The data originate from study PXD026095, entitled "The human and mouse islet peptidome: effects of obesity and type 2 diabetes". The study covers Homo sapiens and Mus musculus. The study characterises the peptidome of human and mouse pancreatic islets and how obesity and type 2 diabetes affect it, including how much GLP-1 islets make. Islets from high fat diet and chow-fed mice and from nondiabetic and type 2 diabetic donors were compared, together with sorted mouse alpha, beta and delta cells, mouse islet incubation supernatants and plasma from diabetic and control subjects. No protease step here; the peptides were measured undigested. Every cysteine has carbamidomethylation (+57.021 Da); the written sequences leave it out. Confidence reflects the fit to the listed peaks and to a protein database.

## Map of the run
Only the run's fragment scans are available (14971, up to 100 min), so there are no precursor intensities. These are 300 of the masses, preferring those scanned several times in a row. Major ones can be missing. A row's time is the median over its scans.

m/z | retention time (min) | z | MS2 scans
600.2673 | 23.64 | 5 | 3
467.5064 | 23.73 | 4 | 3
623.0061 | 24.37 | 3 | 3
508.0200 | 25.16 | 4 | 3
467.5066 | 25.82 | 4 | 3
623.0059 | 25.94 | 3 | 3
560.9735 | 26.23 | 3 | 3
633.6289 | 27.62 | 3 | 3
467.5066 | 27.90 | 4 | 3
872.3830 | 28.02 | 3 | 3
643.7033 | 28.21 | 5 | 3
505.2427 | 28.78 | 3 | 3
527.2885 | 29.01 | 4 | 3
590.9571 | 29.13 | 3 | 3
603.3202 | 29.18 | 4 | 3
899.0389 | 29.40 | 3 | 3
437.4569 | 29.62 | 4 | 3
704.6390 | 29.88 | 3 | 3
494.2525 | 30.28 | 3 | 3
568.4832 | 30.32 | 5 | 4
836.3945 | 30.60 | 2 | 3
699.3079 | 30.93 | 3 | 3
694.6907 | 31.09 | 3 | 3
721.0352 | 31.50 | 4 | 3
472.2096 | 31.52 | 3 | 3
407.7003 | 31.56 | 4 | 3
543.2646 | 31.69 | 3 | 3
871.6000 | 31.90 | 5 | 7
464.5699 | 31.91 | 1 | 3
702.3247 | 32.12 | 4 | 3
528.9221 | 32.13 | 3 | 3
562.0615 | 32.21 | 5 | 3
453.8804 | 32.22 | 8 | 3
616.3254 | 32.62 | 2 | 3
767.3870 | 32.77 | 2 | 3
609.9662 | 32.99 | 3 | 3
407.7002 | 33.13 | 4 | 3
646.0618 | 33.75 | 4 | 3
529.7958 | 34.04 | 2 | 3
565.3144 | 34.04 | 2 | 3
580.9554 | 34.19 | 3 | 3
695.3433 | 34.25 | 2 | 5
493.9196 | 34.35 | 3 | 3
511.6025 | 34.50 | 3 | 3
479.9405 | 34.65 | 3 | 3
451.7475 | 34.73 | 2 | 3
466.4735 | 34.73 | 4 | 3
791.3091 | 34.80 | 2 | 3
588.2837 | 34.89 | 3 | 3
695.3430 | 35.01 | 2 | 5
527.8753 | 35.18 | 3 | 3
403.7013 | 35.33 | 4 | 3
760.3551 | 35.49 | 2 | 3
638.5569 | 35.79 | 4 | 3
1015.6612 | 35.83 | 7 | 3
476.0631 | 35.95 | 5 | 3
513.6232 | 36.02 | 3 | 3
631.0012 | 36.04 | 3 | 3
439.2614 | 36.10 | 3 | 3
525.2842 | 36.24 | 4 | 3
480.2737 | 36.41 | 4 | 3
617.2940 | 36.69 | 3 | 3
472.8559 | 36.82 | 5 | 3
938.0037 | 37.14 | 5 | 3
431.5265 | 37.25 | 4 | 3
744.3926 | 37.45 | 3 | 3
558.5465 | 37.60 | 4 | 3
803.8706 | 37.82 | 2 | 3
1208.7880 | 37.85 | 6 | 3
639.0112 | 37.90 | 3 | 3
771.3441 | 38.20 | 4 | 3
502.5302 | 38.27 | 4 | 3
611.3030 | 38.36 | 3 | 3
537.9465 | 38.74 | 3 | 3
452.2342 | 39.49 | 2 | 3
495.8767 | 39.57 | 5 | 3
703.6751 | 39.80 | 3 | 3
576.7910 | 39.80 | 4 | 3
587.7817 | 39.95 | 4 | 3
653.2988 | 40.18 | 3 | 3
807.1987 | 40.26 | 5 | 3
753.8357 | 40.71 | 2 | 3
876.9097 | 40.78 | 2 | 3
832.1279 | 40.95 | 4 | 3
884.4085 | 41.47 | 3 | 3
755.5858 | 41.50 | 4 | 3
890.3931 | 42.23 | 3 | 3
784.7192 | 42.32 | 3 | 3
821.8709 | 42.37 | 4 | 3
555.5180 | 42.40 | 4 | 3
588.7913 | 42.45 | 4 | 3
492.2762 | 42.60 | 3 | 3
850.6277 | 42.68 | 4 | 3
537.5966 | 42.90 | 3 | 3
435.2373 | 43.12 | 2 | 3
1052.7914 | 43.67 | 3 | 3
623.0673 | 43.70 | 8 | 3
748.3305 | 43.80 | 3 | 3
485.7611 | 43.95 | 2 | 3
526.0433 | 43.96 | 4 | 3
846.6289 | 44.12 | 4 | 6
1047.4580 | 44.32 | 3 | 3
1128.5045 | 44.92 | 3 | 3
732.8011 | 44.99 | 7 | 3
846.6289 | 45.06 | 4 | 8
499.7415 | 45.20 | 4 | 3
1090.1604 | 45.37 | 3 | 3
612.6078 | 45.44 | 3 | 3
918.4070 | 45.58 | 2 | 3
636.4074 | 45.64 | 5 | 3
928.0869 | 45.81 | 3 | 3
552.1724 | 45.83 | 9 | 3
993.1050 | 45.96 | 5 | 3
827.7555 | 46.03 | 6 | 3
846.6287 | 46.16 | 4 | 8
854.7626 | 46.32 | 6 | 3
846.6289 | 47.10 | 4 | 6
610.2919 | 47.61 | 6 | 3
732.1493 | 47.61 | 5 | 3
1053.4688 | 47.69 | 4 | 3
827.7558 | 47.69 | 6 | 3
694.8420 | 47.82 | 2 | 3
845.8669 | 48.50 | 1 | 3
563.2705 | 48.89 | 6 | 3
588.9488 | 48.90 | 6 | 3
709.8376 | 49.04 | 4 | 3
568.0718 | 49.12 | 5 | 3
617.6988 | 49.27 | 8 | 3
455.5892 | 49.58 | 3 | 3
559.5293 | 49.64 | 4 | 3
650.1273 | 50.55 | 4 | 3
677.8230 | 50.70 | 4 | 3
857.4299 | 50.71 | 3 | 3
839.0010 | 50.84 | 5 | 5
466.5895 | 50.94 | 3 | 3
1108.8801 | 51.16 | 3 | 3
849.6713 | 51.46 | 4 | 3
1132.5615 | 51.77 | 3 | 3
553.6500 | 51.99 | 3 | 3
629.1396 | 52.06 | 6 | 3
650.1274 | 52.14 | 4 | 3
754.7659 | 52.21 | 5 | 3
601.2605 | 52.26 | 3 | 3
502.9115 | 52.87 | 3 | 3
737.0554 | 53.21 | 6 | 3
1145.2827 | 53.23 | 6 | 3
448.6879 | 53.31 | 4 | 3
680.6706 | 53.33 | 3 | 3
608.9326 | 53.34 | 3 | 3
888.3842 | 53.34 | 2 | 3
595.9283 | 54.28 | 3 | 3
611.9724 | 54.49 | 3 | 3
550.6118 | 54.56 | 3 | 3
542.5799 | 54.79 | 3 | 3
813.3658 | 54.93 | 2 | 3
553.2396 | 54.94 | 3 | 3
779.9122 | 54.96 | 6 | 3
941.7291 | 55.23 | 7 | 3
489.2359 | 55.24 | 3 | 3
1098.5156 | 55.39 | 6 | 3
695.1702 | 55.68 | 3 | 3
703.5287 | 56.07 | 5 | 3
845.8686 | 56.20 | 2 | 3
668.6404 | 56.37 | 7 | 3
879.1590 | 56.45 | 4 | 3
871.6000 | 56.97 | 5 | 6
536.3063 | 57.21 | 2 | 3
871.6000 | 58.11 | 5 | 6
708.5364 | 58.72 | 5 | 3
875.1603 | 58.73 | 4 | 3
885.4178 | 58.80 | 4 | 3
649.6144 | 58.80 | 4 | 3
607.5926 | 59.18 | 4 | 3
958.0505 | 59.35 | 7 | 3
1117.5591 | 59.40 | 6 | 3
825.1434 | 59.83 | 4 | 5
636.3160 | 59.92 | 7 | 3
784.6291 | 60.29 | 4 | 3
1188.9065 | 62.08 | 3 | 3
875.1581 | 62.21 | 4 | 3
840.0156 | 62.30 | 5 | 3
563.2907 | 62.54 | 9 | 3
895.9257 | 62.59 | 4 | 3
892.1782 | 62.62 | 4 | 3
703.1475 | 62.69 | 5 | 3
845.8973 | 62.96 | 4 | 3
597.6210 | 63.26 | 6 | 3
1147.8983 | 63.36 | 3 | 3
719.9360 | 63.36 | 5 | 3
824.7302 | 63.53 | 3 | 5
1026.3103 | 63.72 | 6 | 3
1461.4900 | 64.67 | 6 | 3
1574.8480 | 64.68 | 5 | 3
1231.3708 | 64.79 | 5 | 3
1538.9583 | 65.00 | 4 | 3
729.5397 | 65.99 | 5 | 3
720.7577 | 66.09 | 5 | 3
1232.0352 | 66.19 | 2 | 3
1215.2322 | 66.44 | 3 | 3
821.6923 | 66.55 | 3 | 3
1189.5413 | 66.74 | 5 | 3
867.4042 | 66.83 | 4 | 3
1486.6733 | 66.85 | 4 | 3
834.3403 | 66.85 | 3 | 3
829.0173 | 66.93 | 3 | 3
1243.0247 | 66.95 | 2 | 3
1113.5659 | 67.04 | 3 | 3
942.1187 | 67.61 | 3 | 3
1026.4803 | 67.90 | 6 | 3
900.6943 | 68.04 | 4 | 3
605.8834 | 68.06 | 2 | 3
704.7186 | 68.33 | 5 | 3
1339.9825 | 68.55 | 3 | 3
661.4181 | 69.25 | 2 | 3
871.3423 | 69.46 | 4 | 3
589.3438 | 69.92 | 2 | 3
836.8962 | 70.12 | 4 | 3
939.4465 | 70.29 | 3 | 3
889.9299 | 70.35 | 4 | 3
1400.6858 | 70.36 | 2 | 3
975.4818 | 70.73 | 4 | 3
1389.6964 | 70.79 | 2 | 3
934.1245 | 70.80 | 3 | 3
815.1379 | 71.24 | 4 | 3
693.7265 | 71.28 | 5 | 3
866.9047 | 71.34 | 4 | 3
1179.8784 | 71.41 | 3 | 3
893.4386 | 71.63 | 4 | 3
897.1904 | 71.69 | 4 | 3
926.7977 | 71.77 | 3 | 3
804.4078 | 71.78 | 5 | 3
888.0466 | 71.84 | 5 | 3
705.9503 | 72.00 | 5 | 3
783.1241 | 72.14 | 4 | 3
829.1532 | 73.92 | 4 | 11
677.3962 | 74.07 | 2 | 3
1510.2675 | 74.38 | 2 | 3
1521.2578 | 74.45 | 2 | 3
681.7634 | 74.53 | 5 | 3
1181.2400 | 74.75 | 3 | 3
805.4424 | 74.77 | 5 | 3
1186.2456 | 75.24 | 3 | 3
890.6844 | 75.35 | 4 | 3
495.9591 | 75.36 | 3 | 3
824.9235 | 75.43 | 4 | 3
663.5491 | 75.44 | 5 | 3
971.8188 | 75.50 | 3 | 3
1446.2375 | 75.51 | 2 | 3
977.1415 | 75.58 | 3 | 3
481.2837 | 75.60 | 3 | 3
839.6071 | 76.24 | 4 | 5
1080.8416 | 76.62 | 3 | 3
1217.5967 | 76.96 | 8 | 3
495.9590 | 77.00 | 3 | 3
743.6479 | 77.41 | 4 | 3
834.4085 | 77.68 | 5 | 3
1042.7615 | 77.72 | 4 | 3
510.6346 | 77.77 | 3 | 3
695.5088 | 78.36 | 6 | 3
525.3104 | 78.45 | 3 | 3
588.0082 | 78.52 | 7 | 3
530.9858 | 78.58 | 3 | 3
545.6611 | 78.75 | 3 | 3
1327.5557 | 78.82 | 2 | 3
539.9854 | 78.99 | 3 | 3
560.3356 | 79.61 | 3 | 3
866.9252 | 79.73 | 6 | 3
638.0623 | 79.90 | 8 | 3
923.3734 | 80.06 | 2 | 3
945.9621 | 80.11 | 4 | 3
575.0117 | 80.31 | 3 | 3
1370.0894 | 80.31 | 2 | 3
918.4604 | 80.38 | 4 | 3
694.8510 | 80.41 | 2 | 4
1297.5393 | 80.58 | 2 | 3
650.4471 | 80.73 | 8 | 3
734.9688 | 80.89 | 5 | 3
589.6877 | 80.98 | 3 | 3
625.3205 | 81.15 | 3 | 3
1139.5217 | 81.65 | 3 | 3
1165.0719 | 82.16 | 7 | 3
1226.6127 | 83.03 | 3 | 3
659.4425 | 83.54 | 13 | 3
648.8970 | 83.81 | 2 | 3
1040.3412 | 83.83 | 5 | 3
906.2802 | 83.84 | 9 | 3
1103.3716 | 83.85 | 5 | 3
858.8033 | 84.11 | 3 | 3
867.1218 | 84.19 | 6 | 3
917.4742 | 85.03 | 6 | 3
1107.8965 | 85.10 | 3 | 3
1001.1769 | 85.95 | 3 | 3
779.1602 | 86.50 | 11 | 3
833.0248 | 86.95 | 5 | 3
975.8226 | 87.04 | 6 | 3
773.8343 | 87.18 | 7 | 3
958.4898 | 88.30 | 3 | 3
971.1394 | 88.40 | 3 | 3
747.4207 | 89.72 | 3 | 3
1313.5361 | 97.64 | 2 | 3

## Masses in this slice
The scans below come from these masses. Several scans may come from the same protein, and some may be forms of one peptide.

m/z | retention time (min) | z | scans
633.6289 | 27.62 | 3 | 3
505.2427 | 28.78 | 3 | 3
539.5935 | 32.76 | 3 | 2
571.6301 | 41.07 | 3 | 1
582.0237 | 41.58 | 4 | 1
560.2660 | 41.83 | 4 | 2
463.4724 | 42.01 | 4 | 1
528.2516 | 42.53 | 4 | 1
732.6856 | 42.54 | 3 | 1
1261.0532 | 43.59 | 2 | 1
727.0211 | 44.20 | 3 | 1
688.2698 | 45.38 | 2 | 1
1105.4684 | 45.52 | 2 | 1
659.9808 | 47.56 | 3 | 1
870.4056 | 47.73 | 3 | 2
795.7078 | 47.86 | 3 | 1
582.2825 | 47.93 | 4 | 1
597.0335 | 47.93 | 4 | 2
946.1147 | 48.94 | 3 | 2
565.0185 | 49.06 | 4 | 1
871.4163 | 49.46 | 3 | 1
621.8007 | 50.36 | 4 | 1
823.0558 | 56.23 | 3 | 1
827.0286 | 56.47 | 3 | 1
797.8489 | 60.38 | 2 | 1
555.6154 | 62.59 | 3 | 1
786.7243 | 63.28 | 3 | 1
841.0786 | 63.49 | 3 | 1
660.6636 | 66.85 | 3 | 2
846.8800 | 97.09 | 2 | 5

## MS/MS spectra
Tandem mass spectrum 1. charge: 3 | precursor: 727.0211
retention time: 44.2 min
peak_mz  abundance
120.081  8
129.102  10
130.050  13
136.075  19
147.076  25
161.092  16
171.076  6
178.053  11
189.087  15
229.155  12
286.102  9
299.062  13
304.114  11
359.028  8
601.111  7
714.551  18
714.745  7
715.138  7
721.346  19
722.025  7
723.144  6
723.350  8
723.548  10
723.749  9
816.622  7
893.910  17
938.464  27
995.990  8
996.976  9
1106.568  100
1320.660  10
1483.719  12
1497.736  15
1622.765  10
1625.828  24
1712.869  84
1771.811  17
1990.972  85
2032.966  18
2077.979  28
ID: TSDYSKYLDSRRAQDFVQ [confident, 99%]
Protein: Pro-glucagon (GCG, P01275, Homo sapiens)
Fragment annotation: imm. F at 120.08 | y1-NH3 at 130.05 | imm. Y at 136.08 | y1 at 147.08 | a2 at 161.09 | b2-H2O at 171.08 | b2 at 189.09 | b3-H2O at 286.10 | b3 at 304.11 | precursor-NH3+++ at 721.35 | b15++ at 893.91 | y15++ at 938.46 | y16++ at 995.99 | y9 at 1106.57 | y12 at 1497.74 | y13 at 1625.83 | y14 at 1712.87 | y16 at 1990.97 | b17 at 2032.97 | y17 at 2077.98

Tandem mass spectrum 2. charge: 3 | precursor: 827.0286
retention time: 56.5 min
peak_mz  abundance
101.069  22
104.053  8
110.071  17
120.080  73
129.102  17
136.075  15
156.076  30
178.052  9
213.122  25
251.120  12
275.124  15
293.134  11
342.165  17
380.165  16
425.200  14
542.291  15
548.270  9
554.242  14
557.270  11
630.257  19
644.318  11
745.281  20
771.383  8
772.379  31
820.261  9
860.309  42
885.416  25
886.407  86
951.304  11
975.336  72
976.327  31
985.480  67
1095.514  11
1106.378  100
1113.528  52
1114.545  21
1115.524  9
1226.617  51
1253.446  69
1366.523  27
ID: [Acetyl]-GLETEKADVQLFMDDDSYSHH [confident, 99%]
Protein: Caveolin-2 (CAV2, P51636, Homo sapiens)
Fragment annotation: imm. Q at 101.07 | imm. M at 104.05 | imm. H at 110.07 | imm. F at 120.08 | imm. Y at 136.08 | y1 at 156.08 | b2 at 213.12 | y2-H2O at 275.12 | y2 at 293.13 | b3 at 342.17 | y3 at 380.17 | b4-H2O at 425.20 | b10-H2O++ at 548.27 | b5-H2O at 554.24 | b10++ at 557.27 | y5 at 630.26 | y6 at 745.28 | b7 at 771.38 | y7 at 860.31 | b8 at 886.41 | y8 at 975.34 | b9 at 985.48 | b10-H2O at 1095.51 | y9 at 1106.38 | b10 at 1113.53 | b11 at 1226.62 | y10 at 1253.45 | y11 at 1366.52

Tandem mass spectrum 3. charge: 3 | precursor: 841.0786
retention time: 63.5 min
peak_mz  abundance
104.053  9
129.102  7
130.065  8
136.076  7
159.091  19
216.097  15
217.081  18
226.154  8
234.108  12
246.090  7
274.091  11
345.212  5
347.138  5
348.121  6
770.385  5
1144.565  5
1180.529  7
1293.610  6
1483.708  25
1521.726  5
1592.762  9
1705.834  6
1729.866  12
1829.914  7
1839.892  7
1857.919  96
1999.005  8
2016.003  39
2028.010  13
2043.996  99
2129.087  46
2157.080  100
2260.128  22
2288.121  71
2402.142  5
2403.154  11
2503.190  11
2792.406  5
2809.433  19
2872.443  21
ID: YSKYLDSRRAQDFVQWLMNT [probable, 90%]
Protein: Pro-glucagon (GCG, P01275, Homo sapiens)
Fragment annotation: imm. M at 104.05 | imm. Y at 136.08 | imm. W at 159.09 | y2-H2O at 216.10 | y2-NH3 at 217.08 | y2 at 234.11 | internal-MN at 246.09 | y3-H2O at 347.14 | y3-NH3 at 348.12 | b18++ at 1144.57 | b14 at 1729.87 | a15 at 1829.91 | b15-H2O at 1839.89 | b15 at 1857.92 | a16 at 2016.00 | b16 at 2044.00 | a17 at 2129.09 | b17 at 2157.08 | a18 at 2260.13 | b18 at 2288.12

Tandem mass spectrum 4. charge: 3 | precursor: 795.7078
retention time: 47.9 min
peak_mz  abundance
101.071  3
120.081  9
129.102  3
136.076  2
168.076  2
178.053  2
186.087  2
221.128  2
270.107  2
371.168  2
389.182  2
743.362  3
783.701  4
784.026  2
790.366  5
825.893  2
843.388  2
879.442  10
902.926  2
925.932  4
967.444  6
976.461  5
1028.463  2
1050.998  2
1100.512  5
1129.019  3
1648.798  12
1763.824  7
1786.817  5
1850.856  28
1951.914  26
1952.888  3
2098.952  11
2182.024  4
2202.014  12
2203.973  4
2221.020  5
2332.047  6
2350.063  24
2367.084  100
ID: QGTFTSDYSKYLDSRRAQDF [probable, 90%]
Protein: Pro-glucagon (GCG, P01275, Homo sapiens)
Fragment annotation: a1 at 101.07 | imm. F at 120.08 | imm. Y at 136.08 | b2-H2O at 168.08 | b2 at 186.09 | b3-NH3 at 270.11 | y12++ at 743.36 | y7 at 879.44 | y15++ at 925.93 | y16-H2O++ at 967.44 | y16++ at 976.46 | y18++ at 1100.51 | y19++ at 1129.02 | y13 at 1648.80 | y14 at 1763.82 | y15 at 1850.86 | y16 at 1951.91 | y17 at 2098.95 | y18-H2O at 2182.02 | b19-H2O at 2202.01

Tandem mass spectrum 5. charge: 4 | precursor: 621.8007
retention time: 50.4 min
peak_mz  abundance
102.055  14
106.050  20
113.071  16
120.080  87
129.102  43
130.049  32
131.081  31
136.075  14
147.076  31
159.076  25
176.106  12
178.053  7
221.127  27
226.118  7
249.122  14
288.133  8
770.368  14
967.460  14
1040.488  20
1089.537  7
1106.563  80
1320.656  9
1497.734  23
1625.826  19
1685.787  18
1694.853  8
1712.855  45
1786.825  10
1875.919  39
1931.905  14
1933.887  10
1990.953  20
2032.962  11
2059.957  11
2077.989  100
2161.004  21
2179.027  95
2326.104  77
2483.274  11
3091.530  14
Compared with scan 1, the neutral mass is about 305.13 Da heavier. Shared peaks include scan 1's y1, y9, y12, y13, y14, y16 and y17.
ID: GTFTSDYSKYLDSRRAQDFVQ [confident, 99%]
Protein: Pro-glucagon (GCG, P01275, Homo sapiens)
Fragment annotation: imm. F at 120.08 | y1-NH3 at 130.05 | a2 at 131.08 | imm. Y at 136.08 | y1 at 147.08 | b2 at 159.08 | internal-TF-CO at 221.13 | internal-TF at 249.12 | b3-H2O at 288.13 | y9-NH3 at 1089.54 | y9 at 1106.56 | y12 at 1497.73 | y13 at 1625.83 | y14-H2O at 1694.85 | y14 at 1712.86 | y15 at 1875.92 | y16 at 1990.95 | y17-H2O at 2059.96 | y17 at 2077.99 | y18-H2O at 2161.00 | y18 at 2179.03 | y19 at 2326.10

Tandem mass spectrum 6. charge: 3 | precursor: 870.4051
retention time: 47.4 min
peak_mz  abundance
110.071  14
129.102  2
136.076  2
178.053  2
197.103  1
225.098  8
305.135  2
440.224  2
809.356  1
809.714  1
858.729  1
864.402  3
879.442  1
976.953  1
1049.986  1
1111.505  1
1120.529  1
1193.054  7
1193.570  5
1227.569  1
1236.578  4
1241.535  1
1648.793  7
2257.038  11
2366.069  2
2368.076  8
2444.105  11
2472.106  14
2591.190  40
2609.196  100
ID: HSQGTFTSDYSKYLDSRRAQDF [probable, 90%]
Protein: Pro-glucagon (GCG, P01275, Homo sapiens)
Fragment annotation: imm. H at 110.07 | imm. Y at 136.08 | a2 at 197.10 | b2 at 225.10 | y7++ at 440.22 | precursor-H2O+++ at 864.40 | y7 at 879.44 | y17++ at 1049.99 | y19-NH3++ at 1120.53 | y20++ at 1193.05 | y21-H2O++ at 1227.57 | y21++ at 1236.58 | y13 at 1648.79 | y19 at 2257.04 | y20-NH3 at 2368.08 | b21 at 2444.11 | y21 at 2472.11 | precursor at 2609.20

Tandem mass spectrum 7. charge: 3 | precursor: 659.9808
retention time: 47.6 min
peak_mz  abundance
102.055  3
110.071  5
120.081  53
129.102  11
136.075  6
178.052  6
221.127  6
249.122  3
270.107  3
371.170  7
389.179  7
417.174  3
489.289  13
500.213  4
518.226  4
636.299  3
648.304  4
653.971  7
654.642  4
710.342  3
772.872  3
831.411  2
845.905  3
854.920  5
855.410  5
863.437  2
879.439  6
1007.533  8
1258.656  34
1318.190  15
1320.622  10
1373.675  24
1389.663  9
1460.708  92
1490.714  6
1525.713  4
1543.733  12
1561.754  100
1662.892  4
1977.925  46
ID: [Gln->pyro-Glu]-QGTFTSDYSKYLDSRRA [probable, 90%]
Protein: Pro-glucagon (GCG, P01275, Homo sapiens)
Fragment annotation: imm. F at 120.08 | imm. Y at 136.08 | internal-TF-CO at 221.13 | internal-TF at 249.12 | b3 at 270.11 | a4 at 389.18 | b4 at 417.17 | y4 at 489.29 | b5-H2O at 500.21 | b5 at 518.23 | precursor-H2O+++ at 653.97 | y13-NH3++ at 772.87 | y14-H2O++ at 845.91 | y14++ at 854.92 | y7-NH3 at 863.44 | y10 at 1258.66 | y11 at 1373.68 | y12 at 1460.71 | y13-H2O at 1543.73 | y13 at 1561.75 | precursor at 1977.93

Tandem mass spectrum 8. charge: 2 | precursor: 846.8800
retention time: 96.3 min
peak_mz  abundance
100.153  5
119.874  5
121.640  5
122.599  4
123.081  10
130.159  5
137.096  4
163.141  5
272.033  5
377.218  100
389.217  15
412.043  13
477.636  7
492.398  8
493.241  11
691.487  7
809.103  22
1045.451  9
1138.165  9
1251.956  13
ID: no peptide assigned

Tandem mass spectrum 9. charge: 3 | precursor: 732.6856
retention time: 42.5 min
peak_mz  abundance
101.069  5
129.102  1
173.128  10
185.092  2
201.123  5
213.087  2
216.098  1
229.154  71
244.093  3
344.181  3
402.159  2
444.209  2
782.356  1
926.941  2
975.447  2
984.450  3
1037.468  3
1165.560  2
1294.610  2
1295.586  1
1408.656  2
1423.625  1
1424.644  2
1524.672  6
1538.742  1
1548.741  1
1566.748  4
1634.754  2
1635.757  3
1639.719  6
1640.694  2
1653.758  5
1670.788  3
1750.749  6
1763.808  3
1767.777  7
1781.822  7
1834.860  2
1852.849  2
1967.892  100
ID: SLQDTEEKSRSFSASQADPL [probable, 90%]
Protein: Pro-glucagon (GCG, P01275, Homo sapiens)
Fragment annotation: a2 at 173.13 | internal-DP-CO at 185.09 | b2 at 201.12 | internal-DP at 213.09 | internal-SQ at 216.10 | y2 at 229.15 | internal-QD at 244.09 | y3 at 344.18 | internal-SQAD at 402.16 | b4 at 444.21 | b17++ at 926.94 | b18-H2O++ at 975.45 | b18++ at 984.45 | b12 at 1408.66 | a14 at 1538.74 | b14-H2O at 1548.74 | b14 at 1566.75 | y15-NH3 at 1634.75 | b15-H2O at 1635.76 | b15 at 1653.76 | b16-H2O at 1763.81 | b16 at 1781.82 | b17-H2O at 1834.86 | b17 at 1852.85 | b18 at 1967.89

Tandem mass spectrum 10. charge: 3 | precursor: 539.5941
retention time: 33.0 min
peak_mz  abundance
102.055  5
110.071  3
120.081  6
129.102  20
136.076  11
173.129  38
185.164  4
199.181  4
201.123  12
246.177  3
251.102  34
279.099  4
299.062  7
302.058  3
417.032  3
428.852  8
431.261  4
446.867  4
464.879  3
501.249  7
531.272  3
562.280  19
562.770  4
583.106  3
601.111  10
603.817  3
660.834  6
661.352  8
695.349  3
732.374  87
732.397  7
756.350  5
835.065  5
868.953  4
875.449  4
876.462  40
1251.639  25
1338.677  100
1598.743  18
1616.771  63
ID: DYSKYLDSRRAQD [probable, 90%]
Protein: Pro-glucagon (GCG, P01275, Homo sapiens)
Fragment annotation: imm. Y at 136.08 | a2 at 251.10 | b2 at 279.10 | y12+++ at 501.25 | y9++ at 562.28 | y11-H2O++ at 660.83 | y6 at 732.37 | y10 at 1251.64 | y11 at 1338.68 | precursor at 1616.77

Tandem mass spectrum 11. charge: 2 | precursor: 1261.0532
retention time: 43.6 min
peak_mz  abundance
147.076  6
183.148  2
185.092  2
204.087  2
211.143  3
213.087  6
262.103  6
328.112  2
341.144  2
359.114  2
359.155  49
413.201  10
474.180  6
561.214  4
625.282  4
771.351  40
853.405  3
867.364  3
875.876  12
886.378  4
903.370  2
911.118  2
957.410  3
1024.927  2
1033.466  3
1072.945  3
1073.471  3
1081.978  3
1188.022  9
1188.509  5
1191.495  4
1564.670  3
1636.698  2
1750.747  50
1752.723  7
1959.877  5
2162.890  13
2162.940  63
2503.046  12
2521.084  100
ID: [Gln->pyro-Glu]-QDTEEKSRSFSASQADPLSDPDQ [probable, 90%]
Protein: Pro-glucagon (GCG, P01275, Homo sapiens)
Fragment annotation: y1 at 147.08 | internal-PL-CO at 183.15 | internal-DP-CO at 185.09 | internal-PL at 211.14 | internal-DP at 213.09 | y2 at 262.10 | b3 at 328.11 | y3-H2O at 341.14 | y3 at 359.16 | internal-DPLS at 413.20 | y4 at 474.18 | y5 at 561.21 | internal-PLSDPD at 625.28 | y7 at 771.35 | b16-NH3++ at 867.36 | b16++ at 875.88 | y8 at 886.38 | b20-NH3++ at 1073.47 | b20++ at 1081.98 | b22++ at 1188.02 | b14 at 1564.67 | b16 at 1750.75 | b20 at 2162.94 | precursor at 2521.08

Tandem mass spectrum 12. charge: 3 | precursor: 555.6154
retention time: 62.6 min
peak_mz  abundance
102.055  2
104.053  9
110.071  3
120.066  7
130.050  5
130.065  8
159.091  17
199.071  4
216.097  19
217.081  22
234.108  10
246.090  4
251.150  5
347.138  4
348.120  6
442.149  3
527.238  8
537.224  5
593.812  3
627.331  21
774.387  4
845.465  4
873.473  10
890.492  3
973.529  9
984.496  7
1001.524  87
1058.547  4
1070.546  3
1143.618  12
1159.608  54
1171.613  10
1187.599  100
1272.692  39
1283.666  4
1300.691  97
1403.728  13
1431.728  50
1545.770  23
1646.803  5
Against scan 3, this peptide measures about 856.39 Da lighter. Recurring here: that scan's y2. Moved by the same mass: scan 3's b14 to 873.47 (b7 here), b15 to 1001.52 (b8 here), b16 to 1187.60 (b9 here), b17 to 1300.69 (b10 here), b18 to 1431.73 (b11 here).
ID: RRAQDFVQWLMNT [confident, 99%]
Protein: Pro-glucagon (GCG, P01275, Homo sapiens)
Fragment annotation: y1-H2O at 102.06 | imm. M at 104.05 | y1 at 120.07 | imm. W at 159.09 | y2-H2O at 216.10 | y2-NH3 at 217.08 | y2 at 234.11 | internal-MN at 246.09 | y3-H2O at 347.14 | y3-NH3 at 348.12 | b5 at 627.33 | b7 at 873.47 | a8 at 973.53 | b8-NH3 at 984.50 | b8 at 1001.52 | a9 at 1159.61 | b9 at 1187.60 | a10 at 1272.69 | b10-NH3 at 1283.67 | b10 at 1300.69 | a11 at 1403.73 | b11 at 1431.73 | b12 at 1545.77

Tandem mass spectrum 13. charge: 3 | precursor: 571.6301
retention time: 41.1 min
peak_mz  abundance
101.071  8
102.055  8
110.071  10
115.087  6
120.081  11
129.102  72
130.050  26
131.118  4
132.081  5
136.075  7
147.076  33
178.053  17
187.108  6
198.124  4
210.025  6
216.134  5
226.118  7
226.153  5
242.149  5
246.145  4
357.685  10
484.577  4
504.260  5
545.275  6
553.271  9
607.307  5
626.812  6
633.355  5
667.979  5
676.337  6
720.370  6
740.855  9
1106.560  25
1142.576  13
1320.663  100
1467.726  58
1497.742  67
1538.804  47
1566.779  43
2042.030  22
Compared with scan 1, this peptide measures about 466.17 Da lighter. Recurring here: scan 1's y1, y9 and y12.
ID: SKYLDSRRAQDFVQ [probable, 90%]
Protein: Pro-glucagon (GCG, P01275, Homo sapiens)
Fragment annotation: imm. Q at 101.07 | imm. F at 120.08 | y1-NH3 at 130.05 | imm. Y at 136.08 | y1 at 147.08 | b2-H2O at 198.12 | b2 at 216.13 | y2 at 246.15 | y9-NH3++ at 545.28 | b5 at 607.31 | y12-NH3++ at 740.86 | y9 at 1106.56 | b11 at 1320.66 | b12 at 1467.73 | y12 at 1497.74

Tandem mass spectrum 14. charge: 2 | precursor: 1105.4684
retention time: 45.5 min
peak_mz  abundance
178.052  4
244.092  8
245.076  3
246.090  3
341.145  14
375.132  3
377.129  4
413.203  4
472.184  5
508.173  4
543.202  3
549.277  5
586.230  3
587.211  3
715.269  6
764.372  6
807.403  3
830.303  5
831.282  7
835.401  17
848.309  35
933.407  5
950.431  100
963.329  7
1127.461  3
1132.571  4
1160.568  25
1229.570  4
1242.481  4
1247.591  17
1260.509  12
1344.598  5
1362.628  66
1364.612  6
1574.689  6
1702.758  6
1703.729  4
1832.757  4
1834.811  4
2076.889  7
ID: RSFSASQADPLSDPDQMNED [confident, 99%]
Protein: Pro-glucagon (GCG, P01275, Homo sapiens)
Fragment annotation: internal-DQ at 244.09 | y2-H2O at 245.08 | internal-MN at 246.09 | internal-PDQ at 341.15 | internal-DQM at 375.13 | y3 at 377.13 | internal-DPLS at 413.20 | internal-PDQM at 472.18 | y4 at 508.17 | b5 at 549.28 | internal-PDQMN at 586.23 | internal-PDQMNE at 715.27 | b7 at 764.37 | y7-H2O at 830.30 | y7-NH3 at 831.28 | b8 at 835.40 | y7 at 848.31 | b9-NH3 at 933.41 | b9 at 950.43 | y8 at 963.33 | a11 at 1132.57 | b11 at 1160.57 | b12-H2O at 1229.57 | y11-H2O at 1242.48 | b12 at 1247.59 | y11 at 1260.51 | b13-H2O at 1344.60 | b13 at 1362.63 | b15 at 1574.69 | b16 at 1702.76 | b19 at 2076.89

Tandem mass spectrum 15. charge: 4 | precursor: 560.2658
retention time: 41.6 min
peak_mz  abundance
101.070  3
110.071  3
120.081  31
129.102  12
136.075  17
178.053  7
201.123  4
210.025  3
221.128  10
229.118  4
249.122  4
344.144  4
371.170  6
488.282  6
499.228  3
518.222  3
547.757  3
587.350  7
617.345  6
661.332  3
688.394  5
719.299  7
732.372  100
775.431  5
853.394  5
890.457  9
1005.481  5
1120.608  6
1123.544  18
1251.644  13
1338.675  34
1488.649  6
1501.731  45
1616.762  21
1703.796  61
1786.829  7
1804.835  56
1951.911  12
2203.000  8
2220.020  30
Against scan 4, the neutral mass is about 147.07 Da lighter. Moved by the same mass: that scan's y7 to 732.37 (y6 here), y13 to 1501.73 (y12 here), y14 to 1616.76 (y13 here), y15 to 1703.80 (y14 here), y16 to 1804.84 (y15 here).
ID: QGTFTSDYSKYLDSRRAQD [confident, 99%]
Protein: Pro-glucagon (GCG, P01275, Homo sapiens)
Fragment annotation: a1 at 101.07 | imm. F at 120.08 | imm. Y at 136.08 | internal-LD-CO at 201.12 | internal-TF-CO at 221.13 | internal-LD at 229.12 | internal-TF at 249.12 | b5-NH3 at 518.22 | y11-NH3++ at 661.33 | b7-H2O at 719.30 | y6 at 732.37 | y9 at 1123.54 | y10 at 1251.64 | y11 at 1338.68 | b13-H2O at 1488.65 | y12 at 1501.73 | y13 at 1616.76 | y14 at 1703.80 | y15-H2O at 1786.83 | y15 at 1804.84 | y16 at 1951.91

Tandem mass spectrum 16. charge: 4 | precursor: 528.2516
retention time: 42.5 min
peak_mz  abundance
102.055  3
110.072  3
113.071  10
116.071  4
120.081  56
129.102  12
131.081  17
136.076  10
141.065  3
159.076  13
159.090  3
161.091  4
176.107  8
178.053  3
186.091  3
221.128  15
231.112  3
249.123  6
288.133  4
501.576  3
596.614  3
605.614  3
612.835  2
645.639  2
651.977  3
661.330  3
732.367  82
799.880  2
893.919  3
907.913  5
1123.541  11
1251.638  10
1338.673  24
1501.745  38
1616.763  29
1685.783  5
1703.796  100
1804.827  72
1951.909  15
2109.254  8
Compared with scan 15, this peptide measures about 128.06 Da lighter. Recurring here: that scan's y9, y10, y11, y12, y13, y14, y15 and y16.
ID: GTFTSDYSKYLDSRRAQD [confident, 99%]
Protein: Pro-glucagon (GCG, P01275, Homo sapiens)
Fragment annotation: imm. F at 120.08 | a2 at 131.08 | imm. Y at 136.08 | b2-H2O at 141.07 | b2 at 159.08 | internal-TF-CO at 221.13 | internal-TF-H2O at 231.11 | internal-TF at 249.12 | b3-H2O at 288.13 | y11-NH3++ at 661.33 | y6 at 732.37 | y13-H2O++ at 799.88 | y15-H2O++ at 893.92 | y9 at 1123.54 | y10 at 1251.64 | y11 at 1338.67 | y12 at 1501.75 | y13 at 1616.76 | y14-H2O at 1685.78 | y14 at 1703.80 | y15 at 1804.83 | y16 at 1951.91

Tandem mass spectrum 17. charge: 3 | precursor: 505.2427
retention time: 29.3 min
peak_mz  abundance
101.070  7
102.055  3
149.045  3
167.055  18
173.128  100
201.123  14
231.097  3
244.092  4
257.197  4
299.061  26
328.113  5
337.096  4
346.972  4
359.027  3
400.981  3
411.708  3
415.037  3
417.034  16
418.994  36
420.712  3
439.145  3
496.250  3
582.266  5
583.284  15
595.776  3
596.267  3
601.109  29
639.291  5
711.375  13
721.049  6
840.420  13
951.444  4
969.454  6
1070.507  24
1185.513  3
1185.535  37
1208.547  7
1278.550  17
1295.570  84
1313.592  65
ID: SLQDTEEKSRSFS [confident, 99%]
Protein: Pro-glucagon (GCG, P01275, Homo sapiens)
Fragment annotation: imm. Q at 101.07 | imm. E at 102.06 | a2 at 173.13 | b2 at 201.12 | internal-TE at 231.10 | internal-QD at 244.09 | y7-H2O++ at 411.71 | y7++ at 420.71 | y4 at 496.25 | y5 at 583.28 | y6 at 711.38 | y7 at 840.42 | y8-H2O at 951.44 | y8 at 969.45 | y9 at 1070.51 | y10 at 1185.54 | y11-H2O at 1295.57 | y11 at 1313.59

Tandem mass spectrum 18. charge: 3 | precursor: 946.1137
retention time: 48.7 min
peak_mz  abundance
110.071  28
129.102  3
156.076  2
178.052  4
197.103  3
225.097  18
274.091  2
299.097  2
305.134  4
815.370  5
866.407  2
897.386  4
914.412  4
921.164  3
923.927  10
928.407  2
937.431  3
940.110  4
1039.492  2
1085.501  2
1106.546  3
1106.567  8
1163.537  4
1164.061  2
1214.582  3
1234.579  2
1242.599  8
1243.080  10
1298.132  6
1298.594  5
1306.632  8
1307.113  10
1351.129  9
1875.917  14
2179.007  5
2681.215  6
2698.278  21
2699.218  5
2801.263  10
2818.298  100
Compared with scan 6, the neutral mass is about 227.13 Da heavier. Recurring here: that scan's b2. Moved by the same mass, divided by the ion's charge: scan 6's y7 to 1106.57 (y9 here), y13 to 1875.92 (y15 here), y17++ to 1163.54 (y19++ here), y20++ to 1306.63 (y22++ here), y21 to 2699.22 (y23 here).
ID: HSQGTFTSDYSKYLDSRRAQDFVQ [probable, 90%]
Protein: Pro-glucagon (GCG, P01275, Homo sapiens)
Fragment annotation: imm. H at 110.07 | a2 at 197.10 | b2 at 225.10 | precursor-H2O+++ at 940.11 | y17++ at 1039.49 | y9 at 1106.57 | y19++ at 1163.54 | y21++ at 1242.60 | y22-NH3++ at 1298.13 | y22++ at 1306.63 | y15 at 1875.92 | y18 at 2179.01 | y23-H2O at 2681.22 | y23 at 2699.22

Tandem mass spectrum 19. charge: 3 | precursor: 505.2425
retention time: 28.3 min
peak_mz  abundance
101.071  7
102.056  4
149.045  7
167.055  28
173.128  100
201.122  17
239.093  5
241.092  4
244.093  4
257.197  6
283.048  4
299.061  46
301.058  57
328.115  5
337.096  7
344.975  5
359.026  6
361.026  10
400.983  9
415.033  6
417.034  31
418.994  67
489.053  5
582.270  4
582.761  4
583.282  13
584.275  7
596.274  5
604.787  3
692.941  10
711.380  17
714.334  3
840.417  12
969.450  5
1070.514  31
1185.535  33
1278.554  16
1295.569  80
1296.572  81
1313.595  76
The same precursor as scan 17. Shared peaks include that scan's b2, y5, y6, y7, y8, y9, y10 and y11.
ID: SLQDTEEKSRSFS [confident, 99%]
Protein: Pro-glucagon (GCG, P01275, Homo sapiens)
Fragment annotation: imm. Q at 101.07 | imm. E at 102.06 | a2 at 173.13 | b2 at 201.12 | internal-QD at 244.09 | y5 at 583.28 | y10-H2O++ at 584.28 | y6 at 711.38 | y7 at 840.42 | y8 at 969.45 | y9 at 1070.51 | y10 at 1185.54 | y11-H2O at 1295.57 | y11-NH3 at 1296.57 | y11 at 1313.60

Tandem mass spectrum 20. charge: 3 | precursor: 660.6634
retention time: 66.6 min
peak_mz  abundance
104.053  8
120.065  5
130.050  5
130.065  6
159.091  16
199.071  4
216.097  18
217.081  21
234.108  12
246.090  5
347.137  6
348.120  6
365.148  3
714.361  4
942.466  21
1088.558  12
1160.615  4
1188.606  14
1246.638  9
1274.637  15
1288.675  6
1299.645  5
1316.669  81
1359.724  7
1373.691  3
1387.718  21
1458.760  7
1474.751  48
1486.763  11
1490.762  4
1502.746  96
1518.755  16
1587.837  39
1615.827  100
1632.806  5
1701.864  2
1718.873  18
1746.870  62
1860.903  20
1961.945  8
Compared with scan 12, the neutral mass is about 315.14 Da heavier. Recurring here: that scan's y1 and y2. Shifted by that mass: scan 12's b5 to 942.47 (b8 here), b7 to 1188.61 (b10 here), b8 to 1316.67 (b11 here), b9 to 1502.75 (b12 here), b10 to 1615.83 (b13 here).
ID: LDSRRAQDFVQWLMNT [probable, 90%]
Protein: Pro-glucagon (GCG, P01275, Homo sapiens)
Fragment annotation: imm. M at 104.05 | y1 at 120.07 | imm. W at 159.09 | y2-H2O at 216.10 | y2-NH3 at 217.08 | y2 at 234.11 | internal-MN at 246.09 | y3-H2O at 347.14 | y3-NH3 at 348.12 | y3 at 365.15 | b8 at 942.47 | a10 at 1160.62 | b10 at 1188.61 | a11 at 1288.68 | b11-NH3 at 1299.65 | b11 at 1316.67 | a12 at 1474.75 | b12 at 1502.75 | a13 at 1587.84 | b13 at 1615.83 | a14 at 1718.87 | b14 at 1746.87 | b15 at 1860.90

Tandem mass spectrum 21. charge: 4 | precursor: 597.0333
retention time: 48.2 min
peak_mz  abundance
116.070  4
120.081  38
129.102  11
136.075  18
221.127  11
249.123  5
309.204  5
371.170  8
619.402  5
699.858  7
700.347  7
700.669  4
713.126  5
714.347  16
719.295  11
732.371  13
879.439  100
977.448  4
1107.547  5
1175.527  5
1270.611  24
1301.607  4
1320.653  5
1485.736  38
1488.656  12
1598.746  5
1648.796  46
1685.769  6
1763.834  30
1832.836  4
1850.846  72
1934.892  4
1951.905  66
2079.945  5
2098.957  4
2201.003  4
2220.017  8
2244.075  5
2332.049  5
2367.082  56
The same neutral mass as scan 4, at another charge and at about the same time. Shared peaks include scan 4's y7, y13, y14, y15, y16 and y17.
ID: QGTFTSDYSKYLDSRRAQDF [confident, 99%]
Protein: Pro-glucagon (GCG, P01275, Homo sapiens)
Fragment annotation: imm. F at 120.08 | imm. Y at 136.08 | internal-TF-CO at 221.13 | internal-TF at 249.12 | y11++ at 699.86 | b7-H2O at 719.30 | y7 at 879.44 | y9 at 1107.55 | y10 at 1270.61 | y12 at 1485.74 | b13-H2O at 1488.66 | y13 at 1648.80 | y14 at 1763.83 | y15-H2O at 1832.84 | y15 at 1850.85 | y16-NH3 at 1934.89 | y16 at 1951.91 | y17 at 2098.96 | b19 at 2220.02

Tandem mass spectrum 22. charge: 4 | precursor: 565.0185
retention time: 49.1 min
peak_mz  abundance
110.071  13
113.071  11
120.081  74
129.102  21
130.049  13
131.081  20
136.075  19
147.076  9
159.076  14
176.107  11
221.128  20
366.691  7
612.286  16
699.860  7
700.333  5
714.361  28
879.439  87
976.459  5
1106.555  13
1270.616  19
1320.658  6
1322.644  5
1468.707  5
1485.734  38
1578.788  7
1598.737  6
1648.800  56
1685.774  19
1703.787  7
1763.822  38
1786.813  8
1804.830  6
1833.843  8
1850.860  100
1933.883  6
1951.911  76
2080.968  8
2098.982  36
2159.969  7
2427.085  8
Compared with scan 4, this peptide measures about 128.06 Da lighter. Shared peaks include scan 4's y7, y13, y14, y15, y16, y16++ and y17.
ID: GTFTSDYSKYLDSRRAQDF [confident, 99%]
Protein: Pro-glucagon (GCG, P01275, Homo sapiens)
Fragment annotation: imm. F at 120.08 | a2 at 131.08 | imm. Y at 136.08 | b2 at 159.08 | y11++ at 699.86 | y17+++ at 700.33 | y7 at 879.44 | y16++ at 976.46 | y10 at 1270.62 | y12-NH3 at 1468.71 | y12 at 1485.73 | y13 at 1648.80 | y14 at 1763.82 | y15-NH3 at 1833.84 | y15 at 1850.86 | y16-H2O at 1933.88 | y16 at 1951.91 | y17-H2O at 2080.97 | y17 at 2098.98

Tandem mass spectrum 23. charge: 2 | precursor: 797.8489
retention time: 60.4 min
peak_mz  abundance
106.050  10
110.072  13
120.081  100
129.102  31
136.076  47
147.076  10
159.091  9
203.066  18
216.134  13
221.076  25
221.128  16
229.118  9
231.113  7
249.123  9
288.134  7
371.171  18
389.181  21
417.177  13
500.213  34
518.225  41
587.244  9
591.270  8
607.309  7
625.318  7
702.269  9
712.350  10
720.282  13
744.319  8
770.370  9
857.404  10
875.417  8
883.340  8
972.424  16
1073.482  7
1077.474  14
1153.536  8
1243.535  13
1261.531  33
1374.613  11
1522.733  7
Compared with scan 7, this peptide measures about 383.24 Da lighter. Shared peaks include scan 7's b4 and b5. Shifted by that mass: that scan's y4 to 106.05 (y1 here), y10 to 875.42 (y7 here), y12 to 1077.47 (y9 here).
ID: [Gln->pyro-Glu]-QGTFTSDYSKYLDS [confident, 99%]
Protein: Pro-glucagon (GCG, P01275, Homo sapiens)
Fragment annotation: y1 at 106.05 | imm. F at 120.08 | imm. Y at 136.08 | y2-H2O at 203.07 | internal-SK at 216.13 | y2 at 221.08 | internal-TF-CO at 221.13 | internal-LD at 229.12 | internal-TF-H2O at 231.11 | internal-TF at 249.12 | a4 at 389.18 | b4 at 417.18 | b5-H2O at 500.21 | b5 at 518.23 | b6-H2O at 587.24 | y5-H2O at 607.31 | y5 at 625.32 | b7-H2O at 702.27 | y6 at 712.35 | b7 at 720.28 | y7-H2O at 857.40 | y7 at 875.42 | b8 at 883.34 | y8-H2O at 972.42 | y9 at 1077.47 | b11-H2O at 1243.54 | b11 at 1261.53 | b12 at 1374.61

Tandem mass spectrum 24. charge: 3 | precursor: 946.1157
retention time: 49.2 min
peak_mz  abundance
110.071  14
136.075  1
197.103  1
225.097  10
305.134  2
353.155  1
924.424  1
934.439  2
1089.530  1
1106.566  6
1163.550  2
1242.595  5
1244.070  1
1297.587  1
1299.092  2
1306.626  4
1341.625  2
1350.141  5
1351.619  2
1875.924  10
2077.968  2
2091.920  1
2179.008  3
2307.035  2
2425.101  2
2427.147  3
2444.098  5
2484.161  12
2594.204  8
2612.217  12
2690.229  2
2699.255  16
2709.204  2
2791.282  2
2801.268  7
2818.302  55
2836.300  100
The same precursor as scan 18. Recurring here: that scan's b2, y9, y15, y18, y19++, y21++, y22++ and y23.
ID: HSQGTFTSDYSKYLDSRRAQDFVQ [probable, 90%]
Protein: Pro-glucagon (GCG, P01275, Homo sapiens)
Fragment annotation: imm. H at 110.07 | imm. Y at 136.08 | a2 at 197.10 | b2 at 225.10 | b3 at 353.16 | y9-NH3 at 1089.53 | y9 at 1106.57 | y19++ at 1163.55 | y21++ at 1242.60 | y22++ at 1306.63 | y23-NH3++ at 1341.63 | y23++ at 1350.14 | y15 at 1875.92 | y17 at 2077.97 | y18 at 2179.01 | y20 at 2427.15 | b21 at 2444.10 | y21 at 2484.16 | y22-H2O at 2594.20 | y22 at 2612.22 | b23 at 2690.23 | y23 at 2699.26 | precursor at 2836.30

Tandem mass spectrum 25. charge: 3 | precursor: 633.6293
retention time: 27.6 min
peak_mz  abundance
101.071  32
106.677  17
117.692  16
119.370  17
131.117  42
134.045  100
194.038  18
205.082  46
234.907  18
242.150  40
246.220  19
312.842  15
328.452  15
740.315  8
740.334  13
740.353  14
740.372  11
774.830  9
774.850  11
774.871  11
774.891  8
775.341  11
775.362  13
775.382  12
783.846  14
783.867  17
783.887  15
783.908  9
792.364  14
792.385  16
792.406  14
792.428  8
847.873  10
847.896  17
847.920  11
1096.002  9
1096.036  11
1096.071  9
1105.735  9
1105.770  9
ID: LQDTEEKSRSFSASQAD [probable, 90%]
Protein: Pro-glucagon (GCG, P01275, Homo sapiens)
Fragment annotation: imm. Q at 101.07 | y1 at 134.05 | y2 at 205.08 | b2 at 242.15 | b13++ at 740.35 | b14-H2O++ at 774.87 | b14-NH3++ at 775.36 | b14++ at 783.87 | b15++ at 847.90

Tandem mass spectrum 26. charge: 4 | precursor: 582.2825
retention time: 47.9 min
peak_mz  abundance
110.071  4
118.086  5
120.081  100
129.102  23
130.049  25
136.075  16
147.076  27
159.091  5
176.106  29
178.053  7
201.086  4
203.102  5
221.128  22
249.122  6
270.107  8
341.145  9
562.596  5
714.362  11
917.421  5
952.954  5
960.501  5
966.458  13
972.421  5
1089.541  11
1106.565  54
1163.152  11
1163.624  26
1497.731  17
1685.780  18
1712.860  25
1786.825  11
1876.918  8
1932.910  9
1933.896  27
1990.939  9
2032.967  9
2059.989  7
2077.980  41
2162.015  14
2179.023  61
Against scan 1, the neutral mass is about 147.06 Da heavier. The peaks in common include that scan's y1, y9, y12, y14, y16 and y17.
ID: FTSDYSKYLDSRRAQDFVQ [probable, 90%]
Protein: Pro-glucagon (GCG, P01275, Homo sapiens)
Fragment annotation: imm. F at 120.08 | y1-NH3 at 130.05 | imm. Y at 136.08 | y1 at 147.08 | a2 at 221.13 | b2 at 249.12 | y9-NH3 at 1089.54 | y9 at 1106.57 | y12 at 1497.73 | y14 at 1712.86 | b16 at 1933.90 | y16 at 1990.94 | y17-H2O at 2059.99 | y17 at 2077.98 | b18-H2O at 2162.02 | y18 at 2179.02

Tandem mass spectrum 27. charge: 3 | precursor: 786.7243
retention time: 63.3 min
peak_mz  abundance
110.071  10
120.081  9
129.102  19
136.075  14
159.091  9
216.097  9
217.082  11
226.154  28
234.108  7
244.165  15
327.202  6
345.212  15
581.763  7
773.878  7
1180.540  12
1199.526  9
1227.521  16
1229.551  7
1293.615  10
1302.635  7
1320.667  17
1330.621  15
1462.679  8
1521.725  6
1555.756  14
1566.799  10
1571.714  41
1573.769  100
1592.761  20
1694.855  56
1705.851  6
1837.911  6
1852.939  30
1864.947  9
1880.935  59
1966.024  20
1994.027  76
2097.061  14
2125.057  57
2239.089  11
Compared with scan 3, this peptide measures about 163.06 Da lighter. The peaks in common include that scan's y2. Moved by the same mass: that scan's b14 to 1566.80 (b13 here), b15 to 1694.86 (b14 here), b16 to 1880.94 (b15 here), b17 to 1994.03 (b16 here), b18 to 2125.06 (b17 here).
ID: SKYLDSRRAQDFVQWLMNT [probable, 90%]
Protein: Pro-glucagon (GCG, P01275, Homo sapiens)
Fragment annotation: imm. F at 120.08 | imm. Y at 136.08 | imm. W at 159.09 | y2-H2O at 216.10 | y2-NH3 at 217.08 | y2 at 234.11 | b11 at 1320.67 | b13 at 1566.80 | b14 at 1694.86 | a15 at 1852.94 | b15 at 1880.94 | a16 at 1966.02 | b16 at 1994.03 | a17 at 2097.06 | b17 at 2125.06 | b18 at 2239.09

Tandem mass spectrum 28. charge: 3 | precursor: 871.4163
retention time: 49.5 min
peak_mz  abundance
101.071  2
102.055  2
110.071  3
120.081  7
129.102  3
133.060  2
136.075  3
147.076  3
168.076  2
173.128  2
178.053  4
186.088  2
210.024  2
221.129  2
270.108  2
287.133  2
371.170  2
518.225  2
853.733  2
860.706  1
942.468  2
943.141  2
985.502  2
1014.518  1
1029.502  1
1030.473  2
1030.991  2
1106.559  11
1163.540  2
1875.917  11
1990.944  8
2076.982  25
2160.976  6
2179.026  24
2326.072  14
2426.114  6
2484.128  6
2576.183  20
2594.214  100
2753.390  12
Against scan 5, this peptide measures about 128.05 Da heavier. Recurring here: that scan's y1, y9, y15, y16, y18 and y19. Moved by the same mass: that scan's b2 to 287.13 (b3 here).
ID: QGTFTSDYSKYLDSRRAQDFVQ [probable, 90%]
Protein: Pro-glucagon (GCG, P01275, Homo sapiens)
Fragment annotation: a1 at 101.07 | imm. F at 120.08 | imm. Y at 136.08 | y1 at 147.08 | b2-H2O at 168.08 | b2 at 186.09 | b3-NH3 at 270.11 | b3 at 287.13 | b5-NH3 at 518.23 | y17-H2O++ at 1030.47 | y17-NH3++ at 1030.99 | y9 at 1106.56 | y19++ at 1163.54 | y15 at 1875.92 | y16 at 1990.94 | y18-H2O at 2160.98 | y18 at 2179.03 | y19 at 2326.07 | y21 at 2484.13

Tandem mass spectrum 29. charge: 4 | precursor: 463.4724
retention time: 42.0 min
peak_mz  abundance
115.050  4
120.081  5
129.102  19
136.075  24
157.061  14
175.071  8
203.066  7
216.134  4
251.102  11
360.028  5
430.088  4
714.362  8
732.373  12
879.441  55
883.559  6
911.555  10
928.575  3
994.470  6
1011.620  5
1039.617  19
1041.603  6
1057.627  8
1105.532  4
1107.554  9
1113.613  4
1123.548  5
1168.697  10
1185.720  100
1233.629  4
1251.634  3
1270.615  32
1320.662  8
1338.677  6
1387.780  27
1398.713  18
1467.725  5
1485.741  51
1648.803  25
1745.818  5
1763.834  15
Against scan 22, the neutral mass is about 406.18 Da lighter. The peaks in common include scan 22's y7, y10, y12, y13 and y14.
ID: SDYSKYLDSRRAQDF [confident, 99%]
Protein: Pro-glucagon (GCG, P01275, Homo sapiens)
Fragment annotation: imm. F at 120.08 | imm. Y at 136.08 | a2 at 175.07 | b2 at 203.07 | internal-SK at 216.13 | internal-YS at 251.10 | y7 at 879.44 | y8 at 994.47 | y9 at 1107.55 | y10 at 1270.62 | y11 at 1398.71 | y12-H2O at 1467.73 | y12 at 1485.74 | y13 at 1648.80 | y14-H2O at 1745.82 | y14 at 1763.83

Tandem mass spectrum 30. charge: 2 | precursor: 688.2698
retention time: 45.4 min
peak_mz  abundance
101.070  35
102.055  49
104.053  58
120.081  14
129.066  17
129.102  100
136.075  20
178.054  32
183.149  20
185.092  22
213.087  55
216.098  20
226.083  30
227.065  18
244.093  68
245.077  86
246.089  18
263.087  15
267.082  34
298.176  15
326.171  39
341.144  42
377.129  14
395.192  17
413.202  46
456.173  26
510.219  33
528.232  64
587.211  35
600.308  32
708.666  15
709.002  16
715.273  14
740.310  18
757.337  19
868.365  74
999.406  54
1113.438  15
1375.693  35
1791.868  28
Compared with scan 14, this peptide measures about 834.40 Da lighter. Shared peaks include that scan's y3. Shifted by that mass: that scan's b11 to 326.17 (b3 here), b12 to 413.20 (b4 here), b13 to 528.23 (b5 here), b16 to 868.37 (b8 here).
ID: DPLSDPDQMNED [confident, 99%]
Protein: Pro-glucagon (GCG, P01275, Homo sapiens)
Fragment annotation: imm. Q at 101.07 | imm. E at 102.06 | imm. M at 104.05 | a2 at 185.09 | b2 at 213.09 | internal-DQ-CO at 216.10 | internal-DQ at 244.09 | y2-H2O at 245.08 | internal-MN at 246.09 | y2 at 263.09 | a3 at 298.18 | b3 at 326.17 | internal-PDQ at 341.14 | y3 at 377.13 | b4-H2O at 395.19 | b4 at 413.20 | internal-DPDQ at 456.17 | b5-H2O at 510.22 | b5 at 528.23 | internal-PDQMNE at 715.27 | b7 at 740.31 | b8 at 868.37 | b9 at 999.41 | b10 at 1113.44

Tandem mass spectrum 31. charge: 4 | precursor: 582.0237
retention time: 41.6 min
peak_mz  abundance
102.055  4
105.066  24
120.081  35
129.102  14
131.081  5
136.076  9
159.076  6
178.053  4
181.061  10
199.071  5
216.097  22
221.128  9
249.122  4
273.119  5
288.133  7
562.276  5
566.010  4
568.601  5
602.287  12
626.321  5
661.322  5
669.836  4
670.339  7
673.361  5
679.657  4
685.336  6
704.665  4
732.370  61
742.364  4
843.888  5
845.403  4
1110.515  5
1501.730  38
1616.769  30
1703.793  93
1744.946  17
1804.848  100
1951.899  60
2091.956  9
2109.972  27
Relative to scan 15, this peptide measures about 87.03 Da heavier. The peaks in common include scan 15's y6, y12, y13, y14, y15 and y16.
ID: SQGTFTSDYSKYLDSRRAQD [confident, 99%]
Protein: Pro-glucagon (GCG, P01275, Homo sapiens)
Fragment annotation: imm. F at 120.08 | internal-GT-CO at 131.08 | imm. Y at 136.08 | internal-GT at 159.08 | b2-NH3 at 199.07 | b2 at 216.10 | internal-TF-CO at 221.13 | internal-TF at 249.12 | b3 at 273.12 | y9++ at 562.28 | y14+++ at 568.60 | y15+++ at 602.29 | y10++ at 626.32 | y11-NH3++ at 661.32 | y11++ at 669.84 | y6 at 732.37 | y12-H2O++ at 742.36 | y14-NH3++ at 843.89 | y19-H2O++ at 1110.52 | y12 at 1501.73 | y13 at 1616.77 | y14 at 1703.79 | y15 at 1804.85 | y16 at 1951.90 | y18-H2O at 2091.96 | y18 at 2109.97

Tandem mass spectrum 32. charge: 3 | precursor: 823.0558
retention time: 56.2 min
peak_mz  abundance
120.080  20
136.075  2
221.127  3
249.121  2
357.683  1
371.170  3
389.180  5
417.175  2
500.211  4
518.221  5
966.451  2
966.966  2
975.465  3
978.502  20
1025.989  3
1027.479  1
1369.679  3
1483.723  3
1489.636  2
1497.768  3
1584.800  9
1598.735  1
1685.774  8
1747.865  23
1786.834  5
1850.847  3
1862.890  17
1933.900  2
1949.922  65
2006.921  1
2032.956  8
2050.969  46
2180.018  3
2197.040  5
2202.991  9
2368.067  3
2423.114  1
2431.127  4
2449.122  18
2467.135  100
Relative to scan 7, the neutral mass is about 489.22 Da heavier. Recurring here: scan 7's b4 and b5. Shifted by that mass: that scan's y4 to 978.50 (y8 here), y10 to 1747.87 (y14 here), y11 to 1862.89 (y15 here), y12 to 1949.92 (y16 here), y13 to 2050.97 (y17 here).
ID: [Gln->pyro-Glu]-QGTFTSDYSKYLDSRRAQDFV [probable, 90%]
Protein: Pro-glucagon (GCG, P01275, Homo sapiens)
Fragment annotation: imm. F at 120.08 | imm. Y at 136.08 | internal-TF-CO at 221.13 | internal-TF at 249.12 | a4 at 389.18 | b4 at 417.18 | b5-H2O at 500.21 | b5 at 518.22 | y16-H2O++ at 966.45 | y16++ at 975.47 | y8 at 978.50 | y17++ at 1025.99 | y11 at 1369.68 | b13 at 1489.64 | y12 at 1497.77 | y13 at 1584.80 | y14 at 1747.87 | y15 at 1862.89 | y16 at 1949.92 | y17-H2O at 2032.96 | y17 at 2050.97 | y18-H2O at 2180.02 | b19 at 2202.99 | precursor at 2467.14

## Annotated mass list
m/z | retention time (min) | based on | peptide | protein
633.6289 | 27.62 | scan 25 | LQDTEEKSRSFSASQAD | GCG
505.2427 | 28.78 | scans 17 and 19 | SLQDTEEKSRSFS | GCG
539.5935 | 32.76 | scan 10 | DYSKYLDSRRAQD | GCG
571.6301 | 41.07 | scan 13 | SKYLDSRRAQDFVQ | GCG
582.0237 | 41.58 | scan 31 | SQGTFTSDYSKYLDSRRAQD | GCG
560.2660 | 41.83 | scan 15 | QGTFTSDYSKYLDSRRAQD | GCG
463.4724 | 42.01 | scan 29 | SDYSKYLDSRRAQDF | GCG
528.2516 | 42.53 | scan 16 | GTFTSDYSKYLDSRRAQD | GCG
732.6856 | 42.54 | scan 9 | SLQDTEEKSRSFSASQADPL | GCG
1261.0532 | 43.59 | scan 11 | [Gln->pyro-Glu]-QDTEEKSRSFSASQADPLSDPDQ | GCG
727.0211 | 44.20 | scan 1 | TSDYSKYLDSRRAQDFVQ | GCG
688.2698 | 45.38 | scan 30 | DPLSDPDQMNED | GCG
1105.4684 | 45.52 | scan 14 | RSFSASQADPLSDPDQMNED | GCG
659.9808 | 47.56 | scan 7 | [Gln->pyro-Glu]-QGTFTSDYSKYLDSRRA | GCG
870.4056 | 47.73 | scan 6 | HSQGTFTSDYSKYLDSRRAQDF | GCG
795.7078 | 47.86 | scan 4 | QGTFTSDYSKYLDSRRAQDF | GCG
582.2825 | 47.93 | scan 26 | FTSDYSKYLDSRRAQDFVQ | GCG
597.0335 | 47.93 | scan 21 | QGTFTSDYSKYLDSRRAQDF | GCG
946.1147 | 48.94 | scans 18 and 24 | HSQGTFTSDYSKYLDSRRAQDFVQ | GCG
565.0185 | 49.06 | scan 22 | GTFTSDYSKYLDSRRAQDF | GCG
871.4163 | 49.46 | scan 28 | QGTFTSDYSKYLDSRRAQDFVQ | GCG
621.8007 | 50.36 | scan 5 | GTFTSDYSKYLDSRRAQDFVQ | GCG
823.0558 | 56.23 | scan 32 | [Gln->pyro-Glu]-QGTFTSDYSKYLDSRRAQDFV | GCG
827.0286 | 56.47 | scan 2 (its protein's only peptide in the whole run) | [Acetyl]-GLETEKADVQLFMDDDSYSHH | CAV2 (rests on one peptide)
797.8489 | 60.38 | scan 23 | [Gln->pyro-Glu]-QGTFTSDYSKYLDS | GCG
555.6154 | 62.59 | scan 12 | RRAQDFVQWLMNT | GCG
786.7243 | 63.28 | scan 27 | SKYLDSRRAQDFVQWLMNT | GCG
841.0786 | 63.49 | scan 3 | YSKYLDSRRAQDFVQWLMNT | GCG
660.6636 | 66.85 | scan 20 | LDSRRAQDFVQWLMNT | GCG
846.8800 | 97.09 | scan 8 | unknown | -

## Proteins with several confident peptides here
- Scans 1, 3, 4, 5, 6, 7, 9, 10, 11, 12, 13, 14, 15, 16, 17, 18, 19, 20, 21, 22, 23, 24, 25, 26, 27, 28, 29, 30, 31 and 32: 27 peptides of Pro-glucagon (GCG, P01275, Homo sapiens). These scans cover residues 22-50 and 53-81 of its 180 residues.